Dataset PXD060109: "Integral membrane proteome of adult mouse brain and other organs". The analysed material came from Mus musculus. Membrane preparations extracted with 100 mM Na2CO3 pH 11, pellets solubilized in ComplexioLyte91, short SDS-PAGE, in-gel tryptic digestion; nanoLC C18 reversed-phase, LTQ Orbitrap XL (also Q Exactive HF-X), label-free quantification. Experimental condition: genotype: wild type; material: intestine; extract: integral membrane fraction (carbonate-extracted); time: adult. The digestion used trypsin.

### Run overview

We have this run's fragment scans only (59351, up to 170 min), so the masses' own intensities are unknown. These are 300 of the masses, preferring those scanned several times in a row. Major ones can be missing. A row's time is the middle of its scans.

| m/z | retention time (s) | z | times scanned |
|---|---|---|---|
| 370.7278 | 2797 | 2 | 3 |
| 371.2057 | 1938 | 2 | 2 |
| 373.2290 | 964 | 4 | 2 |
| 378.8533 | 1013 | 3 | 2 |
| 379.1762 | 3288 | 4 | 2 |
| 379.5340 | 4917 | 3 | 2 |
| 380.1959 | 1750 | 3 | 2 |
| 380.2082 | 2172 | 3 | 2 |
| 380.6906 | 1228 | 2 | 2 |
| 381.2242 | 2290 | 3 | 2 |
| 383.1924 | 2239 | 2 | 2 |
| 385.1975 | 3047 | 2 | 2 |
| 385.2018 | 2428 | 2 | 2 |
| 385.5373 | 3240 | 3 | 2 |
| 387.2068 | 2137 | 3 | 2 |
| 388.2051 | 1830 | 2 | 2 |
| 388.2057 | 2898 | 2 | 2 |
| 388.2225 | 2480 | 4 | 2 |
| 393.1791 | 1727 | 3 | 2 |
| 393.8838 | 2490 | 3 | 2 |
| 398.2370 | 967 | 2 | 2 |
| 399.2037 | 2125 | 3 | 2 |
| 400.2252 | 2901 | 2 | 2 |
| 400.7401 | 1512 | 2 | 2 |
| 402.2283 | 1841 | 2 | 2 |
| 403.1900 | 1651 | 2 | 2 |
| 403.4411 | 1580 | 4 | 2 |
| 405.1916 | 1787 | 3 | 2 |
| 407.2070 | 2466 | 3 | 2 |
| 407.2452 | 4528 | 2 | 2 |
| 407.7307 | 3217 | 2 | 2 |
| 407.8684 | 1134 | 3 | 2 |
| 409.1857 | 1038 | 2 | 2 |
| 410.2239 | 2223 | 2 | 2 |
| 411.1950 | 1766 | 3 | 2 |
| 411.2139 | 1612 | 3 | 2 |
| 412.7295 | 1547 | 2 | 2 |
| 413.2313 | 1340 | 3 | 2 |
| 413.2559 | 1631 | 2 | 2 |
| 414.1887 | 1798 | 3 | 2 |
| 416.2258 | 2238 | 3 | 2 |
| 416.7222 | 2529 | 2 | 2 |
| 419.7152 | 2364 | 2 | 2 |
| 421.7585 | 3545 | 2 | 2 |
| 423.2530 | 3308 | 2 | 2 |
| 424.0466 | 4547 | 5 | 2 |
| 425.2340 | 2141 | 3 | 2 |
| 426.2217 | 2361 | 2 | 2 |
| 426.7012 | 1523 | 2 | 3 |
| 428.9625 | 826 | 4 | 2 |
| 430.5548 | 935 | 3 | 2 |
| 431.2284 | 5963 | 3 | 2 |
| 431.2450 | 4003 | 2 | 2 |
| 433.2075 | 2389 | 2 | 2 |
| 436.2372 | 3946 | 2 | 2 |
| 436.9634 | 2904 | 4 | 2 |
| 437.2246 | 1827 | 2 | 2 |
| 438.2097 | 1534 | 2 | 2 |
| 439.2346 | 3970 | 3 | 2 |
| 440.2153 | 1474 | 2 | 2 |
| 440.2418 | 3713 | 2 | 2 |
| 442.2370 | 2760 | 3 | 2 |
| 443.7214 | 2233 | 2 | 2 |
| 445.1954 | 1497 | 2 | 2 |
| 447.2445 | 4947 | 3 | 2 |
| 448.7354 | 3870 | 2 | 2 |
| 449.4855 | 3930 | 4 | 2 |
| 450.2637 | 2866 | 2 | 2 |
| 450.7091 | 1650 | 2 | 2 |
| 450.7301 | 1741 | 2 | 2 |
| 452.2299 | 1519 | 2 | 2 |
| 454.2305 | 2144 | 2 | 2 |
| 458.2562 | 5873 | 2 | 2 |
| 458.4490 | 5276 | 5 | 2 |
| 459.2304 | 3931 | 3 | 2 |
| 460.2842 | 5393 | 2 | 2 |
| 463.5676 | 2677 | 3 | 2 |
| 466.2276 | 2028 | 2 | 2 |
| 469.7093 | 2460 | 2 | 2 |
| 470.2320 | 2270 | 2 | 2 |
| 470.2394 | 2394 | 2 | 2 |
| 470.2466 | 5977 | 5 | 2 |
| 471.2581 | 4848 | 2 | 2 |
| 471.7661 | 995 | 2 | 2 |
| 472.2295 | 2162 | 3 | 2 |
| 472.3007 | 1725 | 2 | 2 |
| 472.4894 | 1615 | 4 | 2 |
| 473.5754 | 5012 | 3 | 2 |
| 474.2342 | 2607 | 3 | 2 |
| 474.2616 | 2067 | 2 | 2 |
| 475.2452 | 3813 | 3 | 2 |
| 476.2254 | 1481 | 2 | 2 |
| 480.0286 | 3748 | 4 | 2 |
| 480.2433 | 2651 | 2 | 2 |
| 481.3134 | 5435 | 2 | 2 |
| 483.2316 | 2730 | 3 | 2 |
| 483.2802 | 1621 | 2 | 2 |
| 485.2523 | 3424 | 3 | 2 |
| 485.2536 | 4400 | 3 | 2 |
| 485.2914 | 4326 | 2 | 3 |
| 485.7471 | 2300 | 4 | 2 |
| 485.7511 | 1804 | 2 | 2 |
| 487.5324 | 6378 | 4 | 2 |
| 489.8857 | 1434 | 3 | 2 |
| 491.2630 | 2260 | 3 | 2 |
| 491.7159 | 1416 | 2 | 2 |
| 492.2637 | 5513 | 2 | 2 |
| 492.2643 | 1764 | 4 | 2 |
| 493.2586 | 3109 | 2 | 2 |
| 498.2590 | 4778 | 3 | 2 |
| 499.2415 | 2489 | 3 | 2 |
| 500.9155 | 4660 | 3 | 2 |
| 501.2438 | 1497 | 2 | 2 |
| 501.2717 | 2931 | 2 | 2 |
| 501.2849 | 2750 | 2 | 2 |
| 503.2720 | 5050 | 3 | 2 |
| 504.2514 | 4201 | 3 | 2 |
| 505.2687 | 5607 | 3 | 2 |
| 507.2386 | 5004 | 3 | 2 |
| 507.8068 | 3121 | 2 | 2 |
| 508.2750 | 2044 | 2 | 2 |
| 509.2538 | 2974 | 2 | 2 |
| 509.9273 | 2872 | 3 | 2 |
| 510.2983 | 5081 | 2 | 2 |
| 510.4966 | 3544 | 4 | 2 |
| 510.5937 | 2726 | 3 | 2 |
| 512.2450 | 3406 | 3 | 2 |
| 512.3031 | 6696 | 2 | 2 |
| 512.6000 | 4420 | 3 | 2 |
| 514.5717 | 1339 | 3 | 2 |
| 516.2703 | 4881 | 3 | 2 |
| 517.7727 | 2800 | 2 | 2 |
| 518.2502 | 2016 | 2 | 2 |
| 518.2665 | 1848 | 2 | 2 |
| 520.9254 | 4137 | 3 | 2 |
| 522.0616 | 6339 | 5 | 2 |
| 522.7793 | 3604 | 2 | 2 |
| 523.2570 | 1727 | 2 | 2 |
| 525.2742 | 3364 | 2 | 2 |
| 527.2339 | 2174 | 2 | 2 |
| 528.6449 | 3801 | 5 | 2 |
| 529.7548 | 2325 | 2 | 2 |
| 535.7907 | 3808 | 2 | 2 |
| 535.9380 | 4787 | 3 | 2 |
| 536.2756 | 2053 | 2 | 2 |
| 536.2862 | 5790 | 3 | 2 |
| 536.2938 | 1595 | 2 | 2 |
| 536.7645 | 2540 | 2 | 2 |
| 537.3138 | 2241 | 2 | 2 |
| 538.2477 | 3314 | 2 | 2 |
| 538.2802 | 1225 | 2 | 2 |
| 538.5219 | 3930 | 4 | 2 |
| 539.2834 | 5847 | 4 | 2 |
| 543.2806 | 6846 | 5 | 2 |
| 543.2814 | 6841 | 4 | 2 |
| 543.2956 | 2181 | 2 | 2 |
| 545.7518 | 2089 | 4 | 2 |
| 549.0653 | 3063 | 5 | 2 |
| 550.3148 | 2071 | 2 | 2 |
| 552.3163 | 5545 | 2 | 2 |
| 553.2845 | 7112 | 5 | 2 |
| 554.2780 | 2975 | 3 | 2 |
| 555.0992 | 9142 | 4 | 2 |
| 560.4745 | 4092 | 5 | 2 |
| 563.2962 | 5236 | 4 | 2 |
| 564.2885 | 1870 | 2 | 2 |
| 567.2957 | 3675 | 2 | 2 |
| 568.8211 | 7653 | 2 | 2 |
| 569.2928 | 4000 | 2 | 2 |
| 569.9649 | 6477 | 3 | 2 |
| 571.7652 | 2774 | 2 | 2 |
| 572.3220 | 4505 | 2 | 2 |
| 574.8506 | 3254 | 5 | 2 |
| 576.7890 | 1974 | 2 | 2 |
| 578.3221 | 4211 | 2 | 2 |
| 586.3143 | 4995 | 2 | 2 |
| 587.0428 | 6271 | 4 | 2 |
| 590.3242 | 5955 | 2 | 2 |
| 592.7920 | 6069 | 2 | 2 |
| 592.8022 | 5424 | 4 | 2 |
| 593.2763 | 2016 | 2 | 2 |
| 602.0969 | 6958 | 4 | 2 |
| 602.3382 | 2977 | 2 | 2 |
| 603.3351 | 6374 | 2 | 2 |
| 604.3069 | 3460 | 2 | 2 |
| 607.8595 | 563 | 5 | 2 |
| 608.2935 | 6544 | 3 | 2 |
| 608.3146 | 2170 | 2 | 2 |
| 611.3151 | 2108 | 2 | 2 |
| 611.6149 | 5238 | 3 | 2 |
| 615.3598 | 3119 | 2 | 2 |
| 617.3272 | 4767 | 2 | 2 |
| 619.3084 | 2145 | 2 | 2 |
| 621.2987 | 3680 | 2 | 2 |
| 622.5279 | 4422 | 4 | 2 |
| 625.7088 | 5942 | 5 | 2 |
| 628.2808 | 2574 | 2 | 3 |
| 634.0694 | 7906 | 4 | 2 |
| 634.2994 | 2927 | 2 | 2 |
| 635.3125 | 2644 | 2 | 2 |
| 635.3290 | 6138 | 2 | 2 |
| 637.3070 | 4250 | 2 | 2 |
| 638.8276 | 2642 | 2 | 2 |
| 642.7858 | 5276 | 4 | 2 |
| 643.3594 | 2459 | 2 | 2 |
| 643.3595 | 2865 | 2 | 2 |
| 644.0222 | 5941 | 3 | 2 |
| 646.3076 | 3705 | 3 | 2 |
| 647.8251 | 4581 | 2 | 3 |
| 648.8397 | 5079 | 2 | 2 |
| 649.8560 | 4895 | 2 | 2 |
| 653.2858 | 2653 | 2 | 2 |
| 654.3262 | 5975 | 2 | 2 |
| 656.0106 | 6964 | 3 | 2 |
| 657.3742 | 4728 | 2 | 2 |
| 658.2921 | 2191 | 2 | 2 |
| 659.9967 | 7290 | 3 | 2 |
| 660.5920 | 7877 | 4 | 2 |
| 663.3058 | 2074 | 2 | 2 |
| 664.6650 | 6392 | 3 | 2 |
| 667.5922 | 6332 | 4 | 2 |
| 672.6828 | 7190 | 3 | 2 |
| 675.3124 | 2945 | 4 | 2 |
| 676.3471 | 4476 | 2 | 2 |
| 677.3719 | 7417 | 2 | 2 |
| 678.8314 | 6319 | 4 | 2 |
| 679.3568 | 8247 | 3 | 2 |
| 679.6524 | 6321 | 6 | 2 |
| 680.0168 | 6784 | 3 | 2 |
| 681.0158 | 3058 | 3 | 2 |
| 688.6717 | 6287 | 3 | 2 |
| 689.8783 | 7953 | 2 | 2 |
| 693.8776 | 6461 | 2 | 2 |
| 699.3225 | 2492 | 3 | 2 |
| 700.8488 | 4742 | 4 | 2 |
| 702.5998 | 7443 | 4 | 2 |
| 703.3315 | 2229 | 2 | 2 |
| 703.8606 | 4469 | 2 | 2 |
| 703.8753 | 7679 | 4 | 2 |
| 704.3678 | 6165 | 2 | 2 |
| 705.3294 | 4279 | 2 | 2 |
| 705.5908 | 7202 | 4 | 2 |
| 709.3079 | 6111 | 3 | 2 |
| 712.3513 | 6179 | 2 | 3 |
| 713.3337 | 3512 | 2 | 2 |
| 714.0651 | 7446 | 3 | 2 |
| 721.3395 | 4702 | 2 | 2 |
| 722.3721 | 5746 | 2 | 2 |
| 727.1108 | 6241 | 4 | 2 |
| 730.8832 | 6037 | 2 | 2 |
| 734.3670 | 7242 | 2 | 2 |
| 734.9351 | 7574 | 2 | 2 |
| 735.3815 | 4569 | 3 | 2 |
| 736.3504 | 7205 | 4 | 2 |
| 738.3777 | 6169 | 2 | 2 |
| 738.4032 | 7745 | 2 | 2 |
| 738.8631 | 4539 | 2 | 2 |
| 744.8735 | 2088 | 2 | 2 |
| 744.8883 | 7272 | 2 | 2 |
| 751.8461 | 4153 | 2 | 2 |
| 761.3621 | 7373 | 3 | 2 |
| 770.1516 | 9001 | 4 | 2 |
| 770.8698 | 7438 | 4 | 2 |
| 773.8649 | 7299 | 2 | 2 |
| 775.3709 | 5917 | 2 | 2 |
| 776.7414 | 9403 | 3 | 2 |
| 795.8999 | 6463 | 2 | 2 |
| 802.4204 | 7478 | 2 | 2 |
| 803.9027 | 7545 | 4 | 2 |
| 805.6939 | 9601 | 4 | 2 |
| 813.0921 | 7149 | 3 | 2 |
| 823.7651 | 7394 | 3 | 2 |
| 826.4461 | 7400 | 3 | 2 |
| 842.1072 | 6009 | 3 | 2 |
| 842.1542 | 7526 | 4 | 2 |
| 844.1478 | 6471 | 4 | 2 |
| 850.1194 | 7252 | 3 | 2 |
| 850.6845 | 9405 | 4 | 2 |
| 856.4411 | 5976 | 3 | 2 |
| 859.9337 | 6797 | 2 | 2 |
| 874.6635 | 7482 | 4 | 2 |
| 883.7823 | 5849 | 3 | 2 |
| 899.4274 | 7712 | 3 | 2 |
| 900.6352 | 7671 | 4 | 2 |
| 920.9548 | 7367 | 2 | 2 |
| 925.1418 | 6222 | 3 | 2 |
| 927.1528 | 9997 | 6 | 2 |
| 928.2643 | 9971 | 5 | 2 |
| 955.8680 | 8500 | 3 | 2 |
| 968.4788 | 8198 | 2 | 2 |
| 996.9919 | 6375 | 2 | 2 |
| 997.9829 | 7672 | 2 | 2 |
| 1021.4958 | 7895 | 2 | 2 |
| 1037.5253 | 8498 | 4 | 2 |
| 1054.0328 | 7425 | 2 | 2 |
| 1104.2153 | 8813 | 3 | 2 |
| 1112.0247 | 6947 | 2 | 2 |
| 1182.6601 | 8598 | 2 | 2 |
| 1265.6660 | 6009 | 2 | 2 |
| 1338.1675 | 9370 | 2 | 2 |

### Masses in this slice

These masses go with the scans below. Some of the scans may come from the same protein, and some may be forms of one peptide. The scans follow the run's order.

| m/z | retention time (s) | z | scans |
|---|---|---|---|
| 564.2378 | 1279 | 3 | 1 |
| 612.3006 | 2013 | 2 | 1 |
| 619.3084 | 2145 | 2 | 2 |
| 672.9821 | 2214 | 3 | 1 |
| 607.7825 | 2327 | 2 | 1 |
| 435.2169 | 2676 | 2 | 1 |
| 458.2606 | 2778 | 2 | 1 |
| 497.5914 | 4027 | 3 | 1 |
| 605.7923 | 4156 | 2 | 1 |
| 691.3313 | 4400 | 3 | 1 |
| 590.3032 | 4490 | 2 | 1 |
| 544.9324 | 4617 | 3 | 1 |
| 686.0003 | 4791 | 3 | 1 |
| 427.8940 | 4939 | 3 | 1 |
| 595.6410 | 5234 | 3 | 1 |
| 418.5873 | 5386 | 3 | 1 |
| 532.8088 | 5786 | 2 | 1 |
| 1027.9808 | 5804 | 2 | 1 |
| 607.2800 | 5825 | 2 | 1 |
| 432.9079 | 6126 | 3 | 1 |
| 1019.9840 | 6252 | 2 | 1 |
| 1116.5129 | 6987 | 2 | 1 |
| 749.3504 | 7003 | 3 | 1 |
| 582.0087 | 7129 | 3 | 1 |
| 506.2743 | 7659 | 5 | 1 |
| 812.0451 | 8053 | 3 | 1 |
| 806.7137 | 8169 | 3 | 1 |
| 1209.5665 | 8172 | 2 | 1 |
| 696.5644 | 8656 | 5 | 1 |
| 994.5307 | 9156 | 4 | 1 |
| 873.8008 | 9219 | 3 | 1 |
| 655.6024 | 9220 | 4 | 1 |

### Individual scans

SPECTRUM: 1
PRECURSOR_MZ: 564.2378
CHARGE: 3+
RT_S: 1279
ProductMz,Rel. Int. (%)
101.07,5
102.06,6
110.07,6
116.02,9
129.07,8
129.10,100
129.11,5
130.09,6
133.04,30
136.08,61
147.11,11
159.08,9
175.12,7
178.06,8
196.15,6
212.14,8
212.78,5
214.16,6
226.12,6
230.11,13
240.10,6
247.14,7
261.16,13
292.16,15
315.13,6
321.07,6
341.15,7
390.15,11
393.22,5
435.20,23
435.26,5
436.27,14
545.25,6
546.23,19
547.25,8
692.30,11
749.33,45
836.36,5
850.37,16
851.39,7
Sequences that fit: {"YKTQC[Carbamidomethyl]C[Carbamidomethyl]TGEQC[Propionamide]NK": "highly likely, 90%"}
Source protein: EP1 (Lypd8l, Q6YI28)
Identified fragments:
imm. Q 101.07
imm. E 102.06
y1-H2O 129.10
y1-NH3 130.09
imm. C(cam) 133.04
imm. Y 136.08
y1 147.11
int(TG) 159.08
int(TQ) 230.11
y2 261.16
b2 292.16
int(GEQ) 315.13
int(C[Carbamidomethyl]C[Carbamidomethyl]) 321.07
b5²⁺ 341.15
int(TQC[Carbamidomethyl]) 390.15
b3 393.22
y3 435.20
y4-H2O 545.25
y4-NH3 546.23
y5 692.30
y6 749.33
y7 850.37

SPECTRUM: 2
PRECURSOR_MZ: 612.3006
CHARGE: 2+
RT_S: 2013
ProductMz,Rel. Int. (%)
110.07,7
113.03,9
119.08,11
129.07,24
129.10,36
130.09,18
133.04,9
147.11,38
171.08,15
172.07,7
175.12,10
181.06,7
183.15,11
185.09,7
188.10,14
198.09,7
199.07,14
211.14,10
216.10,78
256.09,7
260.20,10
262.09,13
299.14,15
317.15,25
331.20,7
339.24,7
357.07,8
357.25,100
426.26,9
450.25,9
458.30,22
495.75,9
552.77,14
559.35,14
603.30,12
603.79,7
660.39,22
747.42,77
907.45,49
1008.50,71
Sequences that fit: {"TNTC[Carbamidomethyl]STTTPLK": "almost certain, 99%"}
Source protein: EP1 (Lypd8l, Q6YI28)
Identified fragments:
y1-H2O 129.10
y1-NH3 130.09
imm. C(cam) 133.04
y1 147.11
int(PL-CO) 183.15
a2 188.10
b2-H2O 198.09
b2-NH3 199.07
int(PL) 211.14
b2 216.10
y2 260.20
int(TC[Carbamidomethyl]) 262.09
b3-H2O 299.14
b3 317.15
y3-H2O 339.24
y3 357.25
y4 458.30
y9-H2O²⁺ 495.75
y10-H2O²⁺ 552.77
y5 559.35
p-H2O²⁺ 603.30
p-NH3²⁺ 603.79
y6 660.39
y7 747.42
y8 907.45
y9 1008.50

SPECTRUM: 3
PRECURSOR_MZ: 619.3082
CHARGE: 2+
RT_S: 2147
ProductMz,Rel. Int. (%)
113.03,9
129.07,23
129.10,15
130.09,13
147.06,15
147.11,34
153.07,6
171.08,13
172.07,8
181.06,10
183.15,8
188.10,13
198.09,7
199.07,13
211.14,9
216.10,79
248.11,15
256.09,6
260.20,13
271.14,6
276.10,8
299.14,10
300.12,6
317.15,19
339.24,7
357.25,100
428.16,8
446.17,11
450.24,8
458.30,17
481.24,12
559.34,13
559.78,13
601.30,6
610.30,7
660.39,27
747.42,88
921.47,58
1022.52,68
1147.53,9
Against scan 2, the neutral mass is about 14.02 Da heavier. Shared peaks include that scan's b3, y1, y2, y3, y4, y5, y6 and y7. Moved by the same mass: scan 2's y8 to 921.47, y9 to 1022.52.
Sequences that fit: {"TNTC[Propionamide]STTTPLK": "highly likely, 90%"}
Source protein: EP1 (Lypd8l, Q6YI28)
Identified fragments:
y1-H2O 129.10
y1-NH3 130.09
y1 147.11
int(PL-CO) 183.15
a2 188.10
b2-H2O 198.09
b2-NH3 199.07
int(PL) 211.14
b2 216.10
int(TC[Propionamide]-CO) 248.11
y2 260.20
int(TC[Propionamide]) 276.10
b3-H2O 299.14
b3-NH3 300.12
b3 317.15
y3-H2O 339.24
y3 357.25
y4 458.30
y5 559.34
y10-H2O²⁺ 559.78
p-H2O²⁺ 610.30
y6 660.39
y7 747.42
y8 921.47
y9 1022.52

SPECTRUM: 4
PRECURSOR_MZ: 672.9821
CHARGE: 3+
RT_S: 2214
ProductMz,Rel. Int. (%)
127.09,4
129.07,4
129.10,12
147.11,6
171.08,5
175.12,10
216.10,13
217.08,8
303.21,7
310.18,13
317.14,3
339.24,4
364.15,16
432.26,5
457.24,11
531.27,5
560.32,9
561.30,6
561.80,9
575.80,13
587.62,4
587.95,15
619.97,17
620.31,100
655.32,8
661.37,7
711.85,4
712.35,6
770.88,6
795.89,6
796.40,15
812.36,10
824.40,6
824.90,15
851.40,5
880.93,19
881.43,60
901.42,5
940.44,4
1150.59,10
Against scan 2, this peptide measures about 793.34 Da heavier. Shared peaks include scan 2's b2 and b3. Shifted by that mass: that scan's y1 to 940.44 (y8 here), y3 to 1150.59 (y10 here).
Sequences that fit: {"TNTC[Carbamidomethyl]STTTPLKC[Trioxidation]TGAEKR": "highly likely, 90%"}
Source protein: EP1 (Lypd8l, Q6YI28)
Identified fragments:
y1 175.12
b2 216.10
y2 303.21
b3 317.14
int(PLK) 339.24
y3 432.26
y5 560.32
y10²⁺ 575.80
y6 661.37
y14²⁺ 770.88
y7 812.36
y16²⁺ 901.42
y8 940.44
y10 1150.59

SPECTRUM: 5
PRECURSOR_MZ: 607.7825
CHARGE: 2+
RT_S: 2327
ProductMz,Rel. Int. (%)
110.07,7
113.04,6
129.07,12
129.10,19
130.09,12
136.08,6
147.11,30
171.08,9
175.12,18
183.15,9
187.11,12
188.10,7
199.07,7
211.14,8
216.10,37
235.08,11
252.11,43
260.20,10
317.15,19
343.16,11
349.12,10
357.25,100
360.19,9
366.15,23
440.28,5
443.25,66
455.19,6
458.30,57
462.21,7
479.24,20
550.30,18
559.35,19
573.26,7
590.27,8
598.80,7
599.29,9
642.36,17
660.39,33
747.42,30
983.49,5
Compared with scan 2, the neutral mass is about 9.04 Da lighter. Recurring here: scan 2's b3, y1, y2, y3, y4, y5, y6 and y7.
Sequences that fit: {"TNTC[Trioxidation]STTTPLK": "highly likely, 90%"}
Source protein: EP1 (Lypd8l, Q6YI28)
Identified fragments:
y1-H2O 129.10
y1-NH3 130.09
y1 147.11
int(PL-CO) 183.15
a2 188.10
b2-NH3 199.07
int(PL) 211.14
b2 216.10
y2 260.20
b3 317.15
y3 357.25
y4-H2O 440.28
y4 458.30
y5 559.35
y6 660.39
y7 747.42

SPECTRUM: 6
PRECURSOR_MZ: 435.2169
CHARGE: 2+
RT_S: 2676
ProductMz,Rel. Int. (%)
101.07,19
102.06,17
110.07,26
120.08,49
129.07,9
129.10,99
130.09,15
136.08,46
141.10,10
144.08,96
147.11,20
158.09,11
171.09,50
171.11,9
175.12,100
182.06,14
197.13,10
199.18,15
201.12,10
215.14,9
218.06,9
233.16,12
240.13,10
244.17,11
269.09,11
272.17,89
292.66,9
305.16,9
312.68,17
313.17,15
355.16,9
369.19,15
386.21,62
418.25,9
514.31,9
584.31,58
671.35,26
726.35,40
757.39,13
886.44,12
Sequences that fit: not identified

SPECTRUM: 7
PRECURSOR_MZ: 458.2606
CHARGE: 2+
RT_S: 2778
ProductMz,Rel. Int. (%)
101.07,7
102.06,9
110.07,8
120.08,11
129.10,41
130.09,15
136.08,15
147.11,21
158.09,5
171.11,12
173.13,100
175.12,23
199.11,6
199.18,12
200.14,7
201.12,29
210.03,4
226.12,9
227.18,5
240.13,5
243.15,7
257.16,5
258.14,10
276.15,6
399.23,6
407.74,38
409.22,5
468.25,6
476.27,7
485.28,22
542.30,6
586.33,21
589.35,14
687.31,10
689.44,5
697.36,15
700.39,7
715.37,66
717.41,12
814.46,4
Sequences that fit: {"TPQLTVEK": "almost certain, 99%"}
Source protein: Neuroblastoma amplified sequence (Nbas, E9Q411)
Identified fragments:
imm. Q 101.07
imm. E 102.06
y1-H2O 129.10
y1-NH3 130.09
y1 147.11
a2 171.11
b2 199.11
y2-H2O 258.14
y2 276.15
y7-NH3²⁺ 399.23
y7²⁺ 407.74
y4 476.27
y5 589.35
y6-NH3 700.39
y6 717.41
y7 814.46

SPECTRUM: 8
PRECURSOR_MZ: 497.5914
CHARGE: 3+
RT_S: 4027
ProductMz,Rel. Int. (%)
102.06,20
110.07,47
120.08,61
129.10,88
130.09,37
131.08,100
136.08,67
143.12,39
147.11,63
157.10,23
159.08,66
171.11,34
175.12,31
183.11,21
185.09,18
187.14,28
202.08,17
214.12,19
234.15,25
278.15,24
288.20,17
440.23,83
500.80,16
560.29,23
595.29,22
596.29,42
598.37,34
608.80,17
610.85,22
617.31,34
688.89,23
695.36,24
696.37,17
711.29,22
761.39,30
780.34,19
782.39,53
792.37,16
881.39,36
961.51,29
Sequences that fit: {"SAVNSASIHNYLSK": "almost certain, 99%"}
Source protein: Neuroblastoma amplified sequence (Nbas, E9Q411)
Identified fragments:
imm. H 110.07
y1-H2O 129.10
y1-NH3 130.09
a2 131.08
imm. Y 136.08
y1 147.11
b2 159.08
y2 234.15
y10²⁺ 560.29
y11-NH3²⁺ 608.80
y11²⁺ 617.31
y6 761.39
y8 961.51

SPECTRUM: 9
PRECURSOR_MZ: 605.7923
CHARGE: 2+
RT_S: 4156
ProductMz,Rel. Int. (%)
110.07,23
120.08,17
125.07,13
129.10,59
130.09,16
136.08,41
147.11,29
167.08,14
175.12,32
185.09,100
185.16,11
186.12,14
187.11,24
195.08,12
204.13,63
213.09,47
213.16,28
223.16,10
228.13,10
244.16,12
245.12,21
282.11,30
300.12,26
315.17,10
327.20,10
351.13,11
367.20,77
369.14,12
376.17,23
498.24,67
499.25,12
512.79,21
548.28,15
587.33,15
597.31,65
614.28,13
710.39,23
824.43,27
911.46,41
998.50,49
Sequences that fit: {"DPSSNIVMYGK": "almost certain, 99%"}
Source protein: EP1 (Lypd8l, Q6YI28)
Identified fragments:
y1-H2O 129.10
y1-NH3 130.09
imm. Y 136.08
y1 147.11
a2 185.09
int(IV-CO) 185.16
y2-H2O 186.12
y2-NH3 187.11
b2-H2O 195.08
y2 204.13
b2 213.09
int(IV) 213.16
int(NI) 228.13
b3-H2O 282.11
b3 300.12
int(SNI) 315.17
int(NIV) 327.20
y3 367.20
b4-H2O 369.14
y4 498.24
int(PSSNI) 499.25
y10²⁺ 548.28
y5 597.31
b6 614.28
y6 710.39
y7 824.43
y8 911.46
y9 998.50

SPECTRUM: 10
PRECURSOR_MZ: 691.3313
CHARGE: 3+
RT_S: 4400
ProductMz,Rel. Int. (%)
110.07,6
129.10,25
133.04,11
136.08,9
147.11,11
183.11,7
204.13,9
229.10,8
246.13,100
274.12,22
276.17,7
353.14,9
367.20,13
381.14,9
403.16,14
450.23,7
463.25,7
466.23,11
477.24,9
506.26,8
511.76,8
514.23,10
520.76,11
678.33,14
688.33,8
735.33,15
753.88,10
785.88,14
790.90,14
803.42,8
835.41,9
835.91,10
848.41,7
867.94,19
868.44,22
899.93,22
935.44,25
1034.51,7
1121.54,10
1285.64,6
Against scan 9, this peptide measures about 861.40 Da heavier. The peaks in common include scan 9's y1, y2 and y3.
Sequences that fit: {"C[Carbamidomethyl]IEVTSRDPSSNIVM[Oxidation]YGK": "highly likely, 90%"}
Source protein: EP1 (Lypd8l, Q6YI28)
Identified fragments:
y1-H2O 129.10
a1 133.04
imm. Y 136.08
y1 147.11
y2 204.13
a2 246.13
b2 274.12
y3 367.20
b3 403.16
y4-CH4SO 450.23
y4 514.23
y14-CH4SO²⁺ 753.88
y14²⁺ 785.88
y15²⁺ 835.41
y15²⁺ 13C 835.91
y16-CH4SO²⁺ 867.94
y16-CH4SO²⁺ 13C 868.44
y16²⁺ 899.93

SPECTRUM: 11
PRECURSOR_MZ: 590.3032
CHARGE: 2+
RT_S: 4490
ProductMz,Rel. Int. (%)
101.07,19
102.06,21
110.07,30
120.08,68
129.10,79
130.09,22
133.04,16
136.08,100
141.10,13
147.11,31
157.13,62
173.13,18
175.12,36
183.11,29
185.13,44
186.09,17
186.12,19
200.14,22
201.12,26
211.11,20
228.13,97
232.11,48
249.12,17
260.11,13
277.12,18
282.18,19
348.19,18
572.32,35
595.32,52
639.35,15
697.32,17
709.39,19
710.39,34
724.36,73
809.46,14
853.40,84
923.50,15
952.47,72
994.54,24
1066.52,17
Sequences that fit: {"LNVEEGLYSR": "almost certain, 99%"}
Source protein: Glycosyltransferase 8 domain-containing protein 1 (Glt8d1, Q6NSU3)
Identified fragments:
imm. E 102.06
imm. Y 136.08
y1 175.12
a2 200.14
b2-NH3 211.11
b2 228.13
y5 595.32
y6 724.36
y7 853.40
y8 952.47
y9 1066.52

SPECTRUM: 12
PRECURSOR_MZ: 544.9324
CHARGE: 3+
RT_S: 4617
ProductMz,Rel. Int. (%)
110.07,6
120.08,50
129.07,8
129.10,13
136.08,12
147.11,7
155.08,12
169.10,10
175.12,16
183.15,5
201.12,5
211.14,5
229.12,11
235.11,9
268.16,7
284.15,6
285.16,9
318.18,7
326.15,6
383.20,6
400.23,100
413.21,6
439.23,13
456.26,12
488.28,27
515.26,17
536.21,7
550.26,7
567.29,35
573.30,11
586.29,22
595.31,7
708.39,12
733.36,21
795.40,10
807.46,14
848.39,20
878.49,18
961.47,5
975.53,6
Sequences that fit: no peptide assigned

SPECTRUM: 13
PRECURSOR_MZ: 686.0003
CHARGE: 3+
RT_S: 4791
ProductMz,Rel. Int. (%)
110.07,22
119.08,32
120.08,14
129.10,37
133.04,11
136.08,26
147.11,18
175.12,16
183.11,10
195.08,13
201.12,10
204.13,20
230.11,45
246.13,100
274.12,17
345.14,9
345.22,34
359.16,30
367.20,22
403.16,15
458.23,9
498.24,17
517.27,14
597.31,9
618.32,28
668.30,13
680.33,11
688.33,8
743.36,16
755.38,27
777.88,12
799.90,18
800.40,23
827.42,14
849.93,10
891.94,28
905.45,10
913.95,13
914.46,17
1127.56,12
Against scan 10, this peptide measures about 15.99 Da lighter. Shared peaks include scan 10's b2, b3, y1, y2 and y3. Moved by the same mass, divided by the ion's charge: that scan's y4 to 498.24, y14²⁺ to 777.88, y15²⁺ to 827.42, y16²⁺ to 891.94.
Sequences that fit: {"C[Carbamidomethyl]IEVTSRDPSSNIVMYGK": "highly likely, 90%"}
Source protein: EP1 (Lypd8l, Q6YI28)
Identified fragments:
y1-H2O 129.10
a1 133.04
imm. Y 136.08
y1 147.11
y2 204.13
a2 246.13
b2 274.12
y3 367.20
b3 403.16
y4 498.24
y5 597.31
y14²⁺ 777.88
y15²⁺ 827.42
y16²⁺ 891.94

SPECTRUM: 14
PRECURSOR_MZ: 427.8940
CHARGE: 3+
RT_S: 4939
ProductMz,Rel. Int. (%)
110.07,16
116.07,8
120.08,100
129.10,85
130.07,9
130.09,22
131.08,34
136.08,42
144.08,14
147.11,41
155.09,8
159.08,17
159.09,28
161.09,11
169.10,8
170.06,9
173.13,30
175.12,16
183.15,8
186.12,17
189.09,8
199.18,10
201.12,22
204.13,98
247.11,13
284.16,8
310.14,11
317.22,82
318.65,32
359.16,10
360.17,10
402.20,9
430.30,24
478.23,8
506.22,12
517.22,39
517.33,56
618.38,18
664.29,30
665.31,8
Sequences that fit: {"SAKDDFTSIIGK": "almost certain, 99%"}
Source protein: Neuroblastoma amplified sequence (Nbas, E9Q411)
Identified fragments:
imm. F 120.08
y1-H2O 129.10
y1-NH3 130.09
a2 131.08
y1 147.11
b2 159.08
int(TS-CO) 161.09
int(SI-CO) 173.13
y2-H2O 186.12
int(TS) 189.09
int(SI) 201.12
y2 204.13
y3 317.22
int(KDD) 359.16
b4 402.20
y4 430.30
int(KDDF) 506.22
b5 517.22
y5 517.33
y6 618.38
b6 664.29

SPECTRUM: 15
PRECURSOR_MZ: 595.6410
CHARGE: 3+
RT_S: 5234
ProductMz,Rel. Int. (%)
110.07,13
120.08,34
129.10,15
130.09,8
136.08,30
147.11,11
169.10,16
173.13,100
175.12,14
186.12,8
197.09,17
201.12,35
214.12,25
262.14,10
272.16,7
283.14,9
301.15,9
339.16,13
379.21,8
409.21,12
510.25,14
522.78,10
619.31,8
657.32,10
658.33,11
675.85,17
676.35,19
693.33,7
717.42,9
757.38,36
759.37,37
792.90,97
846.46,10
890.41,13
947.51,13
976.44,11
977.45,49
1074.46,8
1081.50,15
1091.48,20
Sequences that fit: {"SLAYLRPYQGQEFGR": "almost certain, 99%"}
Source protein: Neuroblastoma amplified sequence (Nbas, E9Q411)
Identified fragments:
imm. F 120.08
imm. Y 136.08
a2 173.13
y1 175.12
b2 201.12
b3 272.16
y3 379.21
y10²⁺ 619.31
y11²⁺ 675.85
y11²⁺ 13C 676.35
y6 693.33
y12²⁺ 757.38
y13²⁺ 792.90
y9 1081.50

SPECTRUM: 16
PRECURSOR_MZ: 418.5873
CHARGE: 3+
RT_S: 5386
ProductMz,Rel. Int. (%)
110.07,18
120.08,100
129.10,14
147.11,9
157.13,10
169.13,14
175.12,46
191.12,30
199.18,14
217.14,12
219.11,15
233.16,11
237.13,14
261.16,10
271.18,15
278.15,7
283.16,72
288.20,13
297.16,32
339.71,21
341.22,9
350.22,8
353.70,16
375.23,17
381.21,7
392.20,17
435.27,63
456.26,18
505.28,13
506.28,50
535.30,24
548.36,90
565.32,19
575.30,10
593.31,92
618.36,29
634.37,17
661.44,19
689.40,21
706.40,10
Sequences that fit: {"AIRDHLLFLR": "almost certain, 99%"}
Source protein: Neuroblastoma amplified sequence (Nbas, E9Q411)
Identified fragments:
imm. H 110.07
imm. F 120.08
a2 157.13
y1 175.12
int(LF-CO) 233.16
int(LF) 261.16
y2-NH3 271.18
y2 288.20
b5²⁺ 297.16
b6²⁺ 353.70
y3 435.27
b4 456.26
y4 548.36
a5 565.32
b5-H2O 575.30
b5 593.31
y5 661.44
b6 706.40
Probable second peptide in the scan: FALINMK/2 at m/z 418.74, with y1 147.11, b2 219.11, y2 278.15, y3 392.20, y4 505.28, y5 618.36, y6 689.40

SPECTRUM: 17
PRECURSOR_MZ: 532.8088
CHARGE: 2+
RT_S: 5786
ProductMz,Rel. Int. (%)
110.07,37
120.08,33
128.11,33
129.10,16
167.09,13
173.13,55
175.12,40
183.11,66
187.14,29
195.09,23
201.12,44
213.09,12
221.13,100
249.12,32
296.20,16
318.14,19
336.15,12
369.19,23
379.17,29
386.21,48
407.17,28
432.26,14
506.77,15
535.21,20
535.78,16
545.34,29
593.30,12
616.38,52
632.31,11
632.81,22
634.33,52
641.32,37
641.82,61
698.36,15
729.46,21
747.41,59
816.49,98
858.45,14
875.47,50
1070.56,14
Sequences that fit: {"TFSIALSAVR": "almost certain, 99%"}
Source protein: Neuroblastoma amplified sequence (Nbas, E9Q411)
Identified fragments:
imm. F 120.08
y1 175.12
a2 221.13
b2 249.12
b3-H2O 318.14
b3 336.15
y4 432.26
y5 545.34
y6 616.38
y7 729.46
y8 816.49

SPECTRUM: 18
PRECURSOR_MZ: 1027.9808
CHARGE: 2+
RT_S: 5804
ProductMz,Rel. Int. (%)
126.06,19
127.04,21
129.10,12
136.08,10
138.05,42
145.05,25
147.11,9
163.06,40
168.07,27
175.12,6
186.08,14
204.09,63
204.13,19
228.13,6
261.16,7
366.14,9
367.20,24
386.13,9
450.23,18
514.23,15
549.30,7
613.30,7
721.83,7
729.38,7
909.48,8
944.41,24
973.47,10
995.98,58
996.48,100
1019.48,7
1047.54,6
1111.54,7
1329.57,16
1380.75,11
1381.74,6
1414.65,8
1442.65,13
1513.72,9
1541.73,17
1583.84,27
Sequences that fit: {"C[Pyro-carbamidomethyl]IEVTSRDPSSNIVM[Oxidation]YGK": "about even, 40%"}
Source protein: EP1 (Lypd8l, Q6YI28), if the peptide is right
Identified fragments:
y1-H2O 129.10
imm. Y 136.08
y1 147.11
y2 204.13
y3 367.20
b3 386.13
y4-CH4SO 450.23
y4 514.23
y5-CH4SO 549.30
y5 613.30
b13²⁺ 721.83
b8 944.41
p-CH4SO²⁺ 995.98
y9-H2O 996.48
y10-CH4SO 1047.54
y10 1111.54
b12 1329.57
a13 1414.65
b13 1442.65
a14 1513.72
b14 1541.73

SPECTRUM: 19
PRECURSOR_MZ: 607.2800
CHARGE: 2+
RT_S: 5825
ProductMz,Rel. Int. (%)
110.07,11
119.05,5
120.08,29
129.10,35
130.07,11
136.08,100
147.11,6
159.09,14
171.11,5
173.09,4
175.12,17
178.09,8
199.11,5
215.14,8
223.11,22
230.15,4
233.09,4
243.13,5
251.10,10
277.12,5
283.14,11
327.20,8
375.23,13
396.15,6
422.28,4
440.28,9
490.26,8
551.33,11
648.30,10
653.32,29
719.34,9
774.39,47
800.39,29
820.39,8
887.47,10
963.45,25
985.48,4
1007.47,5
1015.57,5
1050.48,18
Sequences that fit: {"YSYFYDLSR": "almost certain, 99%"}
Source protein: Neuroblastoma amplified sequence (Nbas, E9Q411)
Identified fragments:
imm. F 120.08
imm. Y 136.08
y1 175.12
a2 223.11
b2-H2O 233.09
b2 251.10
y3 375.23
b3-H2O 396.15
y4 490.26
y5 653.32
y6 800.39
y7 963.45
y8 1050.48

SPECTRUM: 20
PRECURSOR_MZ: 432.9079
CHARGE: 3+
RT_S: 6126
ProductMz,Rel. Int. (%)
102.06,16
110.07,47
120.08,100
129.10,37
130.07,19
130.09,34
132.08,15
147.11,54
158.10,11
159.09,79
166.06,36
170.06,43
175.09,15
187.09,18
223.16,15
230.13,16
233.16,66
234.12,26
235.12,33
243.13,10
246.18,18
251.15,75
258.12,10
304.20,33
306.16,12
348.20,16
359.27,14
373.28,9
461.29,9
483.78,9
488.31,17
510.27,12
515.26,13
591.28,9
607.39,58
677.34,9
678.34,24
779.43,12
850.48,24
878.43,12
Sequences that fit: {"LFWAGDPHLIK": "highly likely, 90%"}
Source protein: Neuroblastoma amplified sequence (Nbas, E9Q411)
Identified fragments:
imm. H 110.07
imm. F 120.08
y1-H2O 129.10
y1-NH3 130.09
y1 147.11
imm. W 159.09
int(HL-CO) 223.16
int(WA-CO) 230.13
a2 233.16
int(PH) 235.12
int(HL) 251.15
int(WA) 258.12
y5²⁺ 304.20
int(PHL) 348.20
y3 373.28
int(PHLI) 461.29
y5 607.39
y8 850.48

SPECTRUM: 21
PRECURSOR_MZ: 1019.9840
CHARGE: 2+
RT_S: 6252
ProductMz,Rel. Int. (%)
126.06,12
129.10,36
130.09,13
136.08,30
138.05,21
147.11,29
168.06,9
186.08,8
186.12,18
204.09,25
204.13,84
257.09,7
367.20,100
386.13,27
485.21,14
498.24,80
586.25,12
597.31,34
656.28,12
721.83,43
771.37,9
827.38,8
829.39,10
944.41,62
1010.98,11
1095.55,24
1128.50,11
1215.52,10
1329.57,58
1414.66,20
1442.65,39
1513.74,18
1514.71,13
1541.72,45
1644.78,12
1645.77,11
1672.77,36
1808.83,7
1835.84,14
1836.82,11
Compared with scan 13, the neutral mass is about 17.03 Da lighter. Recurring here: that scan's y1, y2, y3, y4 and y5. Shifted by that mass: scan 13's b2 to 257.09, b3 to 386.13.
Sequences that fit: {"C[Pyro-carbamidomethyl]IEVTSRDPSSNIVMYGK": "more likely than not, 75%"}
Source protein: EP1 (Lypd8l, Q6YI28), if the peptide is right
Identified fragments:
y1-H2O 129.10
y1-NH3 130.09
imm. Y 136.08
y1 147.11
y2-H2O 186.12
y2 204.13
b2 257.09
y3 367.20
b3 386.13
b4 485.21
y4 498.24
b5 586.25
y5 597.31
b12-H2O²⁺ 656.28
b13²⁺ 721.83
b14²⁺ 771.37
b7 829.39
b8 944.41
p-H2O²⁺ 1010.98
y10 1095.55
b10 1128.50
b11 1215.52
b12 1329.57
a13 1414.66
b13 1442.65
a14 1513.74
b14 1541.72
b15 1672.77
b16 1835.84

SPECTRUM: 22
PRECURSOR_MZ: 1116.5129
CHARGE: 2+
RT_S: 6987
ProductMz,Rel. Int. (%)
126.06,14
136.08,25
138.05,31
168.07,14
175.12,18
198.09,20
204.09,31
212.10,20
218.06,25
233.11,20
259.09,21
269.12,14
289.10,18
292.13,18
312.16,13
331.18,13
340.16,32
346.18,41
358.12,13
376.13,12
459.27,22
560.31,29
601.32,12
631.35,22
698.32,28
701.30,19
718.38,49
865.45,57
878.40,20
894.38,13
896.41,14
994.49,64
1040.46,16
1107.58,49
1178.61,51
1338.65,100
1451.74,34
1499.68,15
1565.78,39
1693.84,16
Sequences that fit: {"GC[Carbamidomethyl]ASYQNLC[Carbamidomethyl]ALEFSATLGNR": "almost certain, 99%"}
Source protein: EP1 (Lypd8l, Q6YI28)
Identified fragments:
imm. Y 136.08
y1 175.12
b2 218.06
b3 289.10
int(YQ) 292.13
y3 346.18
b4-H2O 358.12
b4 376.13
y4 459.27
y5 560.31
y6 631.35
y7 718.38
y8 865.45
b8 894.38
y9 994.49
y10 1107.58
y11 1178.61
y12 1338.65
y13 1451.74
y14 1565.78
y15 1693.84

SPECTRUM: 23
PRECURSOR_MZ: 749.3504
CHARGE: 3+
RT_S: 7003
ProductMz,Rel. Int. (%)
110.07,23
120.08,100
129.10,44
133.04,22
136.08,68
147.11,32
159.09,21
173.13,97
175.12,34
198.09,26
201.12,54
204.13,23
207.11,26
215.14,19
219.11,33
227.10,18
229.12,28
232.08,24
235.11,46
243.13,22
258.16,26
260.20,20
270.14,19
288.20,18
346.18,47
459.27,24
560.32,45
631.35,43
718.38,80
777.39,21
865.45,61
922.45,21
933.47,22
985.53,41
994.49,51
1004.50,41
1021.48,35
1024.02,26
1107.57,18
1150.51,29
Relative to scan 22, this peptide measures about 14.02 Da heavier. The peaks in common include that scan's y3, y4, y5, y6, y7, y8, y9 and y10. Moved by the same mass: scan 22's b2 to 232.08.
Sequences that fit: {"GC[Propionamide]ASYQNLC[Carbamidomethyl]ALEFSATLGNR": "more likely than not, 65%"}
Source protein: EP1 (Lypd8l, Q6YI28), if the peptide is right
Identified fragments:
imm. F 120.08
imm. C(cam) 133.04
imm. Y 136.08
y1 175.12
int(FS-CO) 207.11
int(TL) 215.14
b2 232.08
int(FS) 235.11
int(LE) 243.13
y3 346.18
y4 459.27
y5 560.32
y6 631.35
y7 718.38
y8 865.45
y9 994.49
y10 1107.57

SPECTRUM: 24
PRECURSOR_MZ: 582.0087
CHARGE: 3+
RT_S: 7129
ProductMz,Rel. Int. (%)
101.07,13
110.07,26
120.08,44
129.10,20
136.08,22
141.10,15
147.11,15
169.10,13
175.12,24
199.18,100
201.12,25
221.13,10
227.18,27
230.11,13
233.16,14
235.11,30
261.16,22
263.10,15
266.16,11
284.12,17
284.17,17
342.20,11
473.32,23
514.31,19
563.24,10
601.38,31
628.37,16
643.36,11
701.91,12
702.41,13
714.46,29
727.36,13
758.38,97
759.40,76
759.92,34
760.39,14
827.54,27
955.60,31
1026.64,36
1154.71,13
Sequences that fit: {"LLDFTQAQLLQGLRK": "almost certain, 99%"}
Source protein: Neuroblastoma amplified sequence (Nbas, E9Q411)
Identified fragments:
imm. Q 101.07
imm. F 120.08
y1-H2O 129.10
y1 147.11
a2 199.18
b2 227.18
int(TQ) 230.11
int(DF-CO) 235.11
int(DF) 263.10
b3 342.20
y4 473.32
y5 601.38
y11²⁺ 628.37
y12²⁺ 701.91
y12²⁺ 13C 702.41
y6 714.46
y7 827.54
y8 955.60
y9 1026.64
y10 1154.71

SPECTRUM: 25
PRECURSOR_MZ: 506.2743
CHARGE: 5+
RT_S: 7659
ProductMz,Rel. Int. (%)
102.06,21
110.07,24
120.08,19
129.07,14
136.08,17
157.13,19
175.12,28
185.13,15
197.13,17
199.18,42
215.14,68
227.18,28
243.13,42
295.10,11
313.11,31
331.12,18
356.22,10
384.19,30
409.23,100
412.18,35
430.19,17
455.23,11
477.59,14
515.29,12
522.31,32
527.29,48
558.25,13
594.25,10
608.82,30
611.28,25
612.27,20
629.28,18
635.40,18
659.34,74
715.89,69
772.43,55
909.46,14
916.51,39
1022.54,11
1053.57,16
Sequences that fit: {"ESNVQALEILLTYHGSHLLPHR": "almost certain, 99%"}
Source protein: Neuroblastoma amplified sequence (Nbas, E9Q411)
Identified fragments:
a1 102.06
imm. H 110.07
imm. Y 136.08
int(AL-CO) 157.13
y1 175.12
int(AL) 185.13
int(LT-H2O) 197.13
int(IL-CO) 199.18
int(LT) 215.14
int(IL) 227.18
int(LE) 243.13
b3-H2O 313.11
b3 331.12
int(LEI) 356.22
y3 409.23
b4-H2O 412.18
b4 430.19
y12³⁺ 477.59
y13³⁺ 515.29
y4 522.31
y9²⁺ 527.29
b5 558.25
y10²⁺ 608.82
b6-H2O 611.28
b6-NH3 612.27
b6 629.28
y5 635.40
y11²⁺ 659.34
y12²⁺ 715.89
y13²⁺ 772.43
y8 916.51
y9 1053.57

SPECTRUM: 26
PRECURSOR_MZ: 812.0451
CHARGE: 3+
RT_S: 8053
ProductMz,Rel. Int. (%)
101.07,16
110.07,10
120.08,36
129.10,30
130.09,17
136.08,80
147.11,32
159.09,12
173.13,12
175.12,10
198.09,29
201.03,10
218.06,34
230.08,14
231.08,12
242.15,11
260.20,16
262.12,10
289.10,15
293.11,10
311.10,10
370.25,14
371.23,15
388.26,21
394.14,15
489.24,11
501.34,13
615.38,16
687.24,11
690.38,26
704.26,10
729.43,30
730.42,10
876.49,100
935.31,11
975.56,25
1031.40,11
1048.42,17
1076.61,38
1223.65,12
Sequences that fit: {"GC[Carbamidomethyl]ATENAC[Carbamidomethyl]ALYM[Oxidation]TVFNNIQIK": "almost certain, 99%"}
Source protein: EP1 (Lypd8l, Q6YI28)
Identified fragments:
imm. Q 101.07
imm. F 120.08
y1-H2O 129.10
y1-NH3 130.09
imm. Y 136.08
y1 147.11
b2 218.06
int(IQ) 242.15
y2 260.20
int(FN) 262.12
b3 289.10
int(YM[Oxidation]) 311.10
y3-H2O 370.25
y3-NH3 371.23
y3 388.26
int(FNNI) 489.24
y4 501.34
y5 615.38
b7-NH3 687.24
b7 704.26
y6 729.43
y7 876.49
y8 975.56
b10-NH3 1031.40
b10 1048.42
y9 1076.61
y10 1223.65

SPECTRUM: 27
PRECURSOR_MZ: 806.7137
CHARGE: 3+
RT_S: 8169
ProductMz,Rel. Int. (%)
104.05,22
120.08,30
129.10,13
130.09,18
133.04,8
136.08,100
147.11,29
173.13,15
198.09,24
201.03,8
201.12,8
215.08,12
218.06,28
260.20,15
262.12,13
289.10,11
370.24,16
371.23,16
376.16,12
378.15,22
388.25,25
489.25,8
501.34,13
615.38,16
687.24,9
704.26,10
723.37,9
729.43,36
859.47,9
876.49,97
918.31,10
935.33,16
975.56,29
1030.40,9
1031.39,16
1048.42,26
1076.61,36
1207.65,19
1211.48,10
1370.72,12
Relative to scan 26, the neutral mass is about 15.99 Da lighter. Shared peaks include that scan's y2, y3, y4, y5, y6, y7, y8 and y9. Moved by the same mass: scan 26's y10 to 1207.65.
Sequences that fit: {"GC[Carbamidomethyl]ATENAC[Carbamidomethyl]ALYMTVFNNIQIK": "almost certain, 99%"}
Source protein: EP1 (Lypd8l, Q6YI28)
Identified fragments:
imm. M 104.05
imm. F 120.08
y1-H2O 129.10
y1-NH3 130.09
imm. C(cam) 133.04
imm. Y 136.08
y1 147.11
int(TV-CO) 173.13
int(TV) 201.12
b2 218.06
y2 260.20
int(FN) 262.12
b3 289.10
y3-H2O 370.24
y3-NH3 371.23
int(FNN) 376.16
y3 388.25
int(FNNI) 489.25
y4 501.34
y5 615.38
b7-NH3 687.24
b7 704.26
y6 729.43
y7-NH3 859.47
y7 876.49
b9-NH3 918.31
b9 935.33
y8 975.56
b10-H2O 1030.40
b10-NH3 1031.39
b10 1048.42
y9 1076.61
y10 1207.65
b11 1211.48
y11 1370.72

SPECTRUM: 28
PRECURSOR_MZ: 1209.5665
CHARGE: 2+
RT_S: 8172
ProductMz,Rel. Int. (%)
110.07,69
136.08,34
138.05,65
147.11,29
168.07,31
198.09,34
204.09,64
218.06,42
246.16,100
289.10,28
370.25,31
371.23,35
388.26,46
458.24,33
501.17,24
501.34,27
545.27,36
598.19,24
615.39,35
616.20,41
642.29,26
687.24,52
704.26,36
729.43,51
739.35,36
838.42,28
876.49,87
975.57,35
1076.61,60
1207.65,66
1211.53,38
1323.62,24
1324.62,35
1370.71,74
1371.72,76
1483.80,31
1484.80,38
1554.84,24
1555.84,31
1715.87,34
Same neutral mass as scan 27, in a different charge state and at about the same time. Recurring here: that scan's y4, y5, y6, y7, y8, y9, y10 and y11.
Sequences that fit: {"GC[Carbamidomethyl]ATENAC[Carbamidomethyl]ALYMTVFNNIQIK": "almost certain, 99%"}
Source protein: EP1 (Lypd8l, Q6YI28)
Identified fragments:
imm. Y 136.08
y1 147.11
b2 218.06
b3 289.10
y3-H2O 370.25
y3-NH3 371.23
y3 388.26
b5-H2O 501.17
y4 501.34
y5 615.39
b6-NH3 616.20
b7-NH3 687.24
b7 704.26
y6 729.43
y7 876.49
y8 975.57
y9 1076.61
y10 1207.65
y11 1370.71
y11 13C 1371.72
y12 1483.80
y12 13C 1484.80
y13 1554.84
y13 13C 1555.84

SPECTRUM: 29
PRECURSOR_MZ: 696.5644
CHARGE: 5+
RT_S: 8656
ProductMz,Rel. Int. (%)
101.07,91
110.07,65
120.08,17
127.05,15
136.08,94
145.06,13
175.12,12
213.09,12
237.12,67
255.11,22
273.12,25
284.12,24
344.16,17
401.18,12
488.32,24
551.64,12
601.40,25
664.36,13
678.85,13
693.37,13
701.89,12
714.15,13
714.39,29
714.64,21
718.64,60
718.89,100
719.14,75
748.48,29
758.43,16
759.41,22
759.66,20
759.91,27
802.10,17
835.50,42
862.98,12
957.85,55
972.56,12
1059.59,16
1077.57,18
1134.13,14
Sequences that fit: {"GSQATYPDALAHLETSLAHLETLSHSFILSLR": "almost certain, 99%"}
Source protein: Neuroblastoma amplified sequence (Nbas, E9Q411)
Identified fragments:
imm. Q 101.07
imm. H 110.07
imm. F 120.08
b2-H2O 127.05
imm. Y 136.08
b2 145.06
y1 175.12
int(PD) 213.09
b3-H2O 255.11
b3 273.12
int(PDA) 284.12
b4 344.16
y4 488.32
y14³⁺ 551.64
y5 601.40
y12-NH3²⁺ 693.37
y12²⁺ 701.89
y6 748.48
y13²⁺ 758.43
y21³⁺ 802.10
y7 835.50
y26³⁺ 957.85
y8 972.56
y9 1059.59
y19²⁺ 1077.57
y20²⁺ 1134.13

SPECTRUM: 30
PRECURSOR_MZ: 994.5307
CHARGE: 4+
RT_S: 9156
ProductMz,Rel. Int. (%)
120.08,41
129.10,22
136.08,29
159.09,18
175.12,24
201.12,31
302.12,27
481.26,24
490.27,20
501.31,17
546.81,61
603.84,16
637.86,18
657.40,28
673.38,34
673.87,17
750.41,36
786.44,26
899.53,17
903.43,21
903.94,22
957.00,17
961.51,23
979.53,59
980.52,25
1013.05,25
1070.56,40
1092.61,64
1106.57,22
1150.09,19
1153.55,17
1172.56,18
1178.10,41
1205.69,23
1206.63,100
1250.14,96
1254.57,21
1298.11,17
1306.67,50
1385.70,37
Sequences that fit: {"DIVHTAITQIISALSGGSADLC[Carbamidomethyl]GSRDPLQVLEGVVGAVR": "highly likely, 90%"}
Source protein: Neuroblastoma amplified sequence (Nbas, E9Q411)
Identified fragments:
y1 175.12
a2 201.12
b9-H2O²⁺ 481.26
b9²⁺ 490.27
y5 501.31
b10²⁺ 546.81
b12-H2O²⁺ 637.86
y7 657.40
b13-H2O²⁺ 673.38
b13-NH3²⁺ 673.87
b7 750.41
y8 786.44
y9 899.53
b9-H2O 961.51
b9 979.53
y19²⁺ 1013.05
y20²⁺ 1070.56
b10 1092.61
y23²⁺ 1178.10
b11 1205.69
y24²⁺ 1206.63
y25²⁺ 1250.14
y26²⁺ 1306.67
y28²⁺ 1385.70

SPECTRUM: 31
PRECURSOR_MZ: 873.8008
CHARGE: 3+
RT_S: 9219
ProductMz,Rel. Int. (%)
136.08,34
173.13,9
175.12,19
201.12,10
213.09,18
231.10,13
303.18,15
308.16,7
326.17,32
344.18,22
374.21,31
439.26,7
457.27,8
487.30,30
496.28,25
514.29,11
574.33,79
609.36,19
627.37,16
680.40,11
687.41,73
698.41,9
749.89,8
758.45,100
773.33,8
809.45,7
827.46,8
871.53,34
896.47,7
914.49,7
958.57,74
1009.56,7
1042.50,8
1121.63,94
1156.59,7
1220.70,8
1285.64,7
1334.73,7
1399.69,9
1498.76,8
Sequences that fit: {"ETILGLAESLEENVYSIALSLAQR": "almost certain, 99%"}
Source protein: Neuroblastoma amplified sequence (Nbas, E9Q411)
Identified fragments:
imm. Y 136.08
int(SL-CO) 173.13
y1 175.12
int(SL) 201.12
b2-H2O 213.09
b2 231.10
y2 303.18
b3-H2O 326.17
b3 344.18
y3 374.21
b4-H2O 439.26
b4 457.27
y4 487.30
b5-H2O 496.28
b5 514.29
y5 574.33
b6-H2O 609.36
b6 627.37
b7-H2O 680.40
y6 687.41
b7 698.41
y7 758.45
b8 827.46
y8 871.53
b9-H2O 896.47
b9 914.49
y9 958.57
b10-H2O 1009.56
y10 1121.63
y11 1220.70
b12 1285.64
b13 1399.69
b14 1498.76

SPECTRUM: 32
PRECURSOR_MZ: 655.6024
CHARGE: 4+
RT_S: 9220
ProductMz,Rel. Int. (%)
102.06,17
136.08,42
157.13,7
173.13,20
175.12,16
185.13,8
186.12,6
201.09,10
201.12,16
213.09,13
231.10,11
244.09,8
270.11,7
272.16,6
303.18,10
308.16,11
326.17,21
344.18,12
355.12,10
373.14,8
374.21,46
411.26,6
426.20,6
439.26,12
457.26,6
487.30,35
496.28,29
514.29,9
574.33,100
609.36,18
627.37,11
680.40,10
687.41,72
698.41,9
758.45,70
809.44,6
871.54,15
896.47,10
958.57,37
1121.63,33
Same neutral mass as scan 31, in a different charge state and at about the same time. Recurring here: scan 31's y3, y4, y5, y6, y7, y8, y9 and y10.
Sequences that fit: {"ETILGLAESLEENVYSIALSLAQR": "almost certain, 99%"}
Source protein: Neuroblastoma amplified sequence (Nbas, E9Q411)
Identified fragments:
a1 102.06
imm. Y 136.08
int(LA-CO) 157.13
int(SL-CO) 173.13
y1 175.12
int(LA) 185.13
int(AE) 201.09
int(SL) 201.12
b2-H2O 213.09
b2 231.10
int(EN) 244.09
int(SIA) 272.16
y2 303.18
b3-H2O 326.17
b3 344.18
int(EEN-H2O) 355.12
int(EEN) 373.14
y3 374.21
b4-H2O 439.26
b4 457.26
y4 487.30
b5-H2O 496.28
b5 514.29
y5 574.33
b6-H2O 609.36
b6 627.37
b7-H2O 680.40
y6 687.41
b7 698.41
y7 758.45
b8-H2O 809.44
y8 871.54
b9-H2O 896.47
y9 958.57
y10 1121.63

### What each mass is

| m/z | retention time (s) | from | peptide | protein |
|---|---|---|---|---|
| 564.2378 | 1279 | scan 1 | YKTQC[Carbamidomethyl]C[Carbamidomethyl]TGEQC[Propionamide]NK | Lypd8l |
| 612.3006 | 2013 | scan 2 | TNTC[Carbamidomethyl]STTTPLK | Lypd8l |
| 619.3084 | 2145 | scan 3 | TNTC[Propionamide]STTTPLK | Lypd8l |
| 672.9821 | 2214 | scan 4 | TNTC[Carbamidomethyl]STTTPLKC[Trioxidation]TGAEKR | Lypd8l |
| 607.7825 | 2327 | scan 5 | TNTC[Trioxidation]STTTPLK | Lypd8l |
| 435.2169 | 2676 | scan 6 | unknown | - |
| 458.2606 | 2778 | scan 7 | TPQLTVEK | Nbas |
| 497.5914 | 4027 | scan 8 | SAVNSASIHNYLSK | Nbas |
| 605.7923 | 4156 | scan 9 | DPSSNIVMYGK | Lypd8l |
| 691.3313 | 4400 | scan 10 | C[Carbamidomethyl]IEVTSRDPSSNIVM[Oxidation]YGK | Lypd8l |
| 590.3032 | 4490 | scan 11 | LNVEEGLYSR | Glt8d1 |
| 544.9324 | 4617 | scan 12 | unknown | - |
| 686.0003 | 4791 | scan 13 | C[Carbamidomethyl]IEVTSRDPSSNIVMYGK | Lypd8l |
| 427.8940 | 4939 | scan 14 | SAKDDFTSIIGK | Nbas |
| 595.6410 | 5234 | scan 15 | SLAYLRPYQGQEFGR | Nbas |
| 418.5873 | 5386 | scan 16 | AIRDHLLFLR | Nbas |
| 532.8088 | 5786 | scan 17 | TFSIALSAVR | Nbas |
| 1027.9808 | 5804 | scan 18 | C[Pyro-carbamidomethyl]IEVTSRDPSSNIVM[Oxidation]YGK (only a guess) | Lypd8l, if the peptide is right |
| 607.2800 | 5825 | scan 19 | YSYFYDLSR | Nbas |
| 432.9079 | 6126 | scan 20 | LFWAGDPHLIK | Nbas |
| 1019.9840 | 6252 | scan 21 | C[Pyro-carbamidomethyl]IEVTSRDPSSNIVMYGK (uncertain) | Lypd8l, if the peptide is right |
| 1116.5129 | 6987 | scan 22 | GC[Carbamidomethyl]ASYQNLC[Carbamidomethyl]ALEFSATLGNR | Lypd8l |
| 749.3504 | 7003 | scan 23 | GC[Propionamide]ASYQNLC[Carbamidomethyl]ALEFSATLGNR (uncertain) | Lypd8l, if the peptide is right |
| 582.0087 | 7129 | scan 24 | LLDFTQAQLLQGLRK | Nbas |
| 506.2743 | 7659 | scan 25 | ESNVQALEILLTYHGSHLLPHR | Nbas |
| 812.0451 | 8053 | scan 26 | GC[Carbamidomethyl]ATENAC[Carbamidomethyl]ALYM[Oxidation]TVFNNIQIK | Lypd8l |
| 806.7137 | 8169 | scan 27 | GC[Carbamidomethyl]ATENAC[Carbamidomethyl]ALYMTVFNNIQIK | Lypd8l |
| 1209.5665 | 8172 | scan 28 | GC[Carbamidomethyl]ATENAC[Carbamidomethyl]ALYMTVFNNIQIK | Lypd8l |
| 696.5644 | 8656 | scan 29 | GSQATYPDALAHLETSLAHLETLSHSFILSLR | Nbas |
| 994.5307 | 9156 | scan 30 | DIVHTAITQIISALSGGSADLC[Carbamidomethyl]GSRDPLQVLEGVVGAVR | Nbas |
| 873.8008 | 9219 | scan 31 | ETILGLAESLEENVYSIALSLAQR | Nbas |
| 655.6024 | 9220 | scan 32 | ETILGLAESLEENVYSIALSLAQR | Nbas |

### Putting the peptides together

- Scans 1, 2, 3, 4, 5, 9, 10, 13, 22, 26, 27 and 28: 7 peptides of EP1 (Lypd8l, Q6YI28). These scans cover residues 74-93, 98-110 and 135-191 of its 220 residues. Scans 18, 21 and 23 may belong here too.
- Scans 7, 8, 14, 15, 16, 17, 19, 20, 24, 25, 29, 30, 31 and 32: 13 peptides of Neuroblastoma amplified sequence (Nbas, E9Q411). These scans cover residues 54-63, 112-123, 563-576, 734-755, 833-840, 1438-1452, 1624-1638, 1654-1677, 1839-1849, 1931-1962, 1972-1980, 2020-2058 and 2344-2353 of its 2356 residues.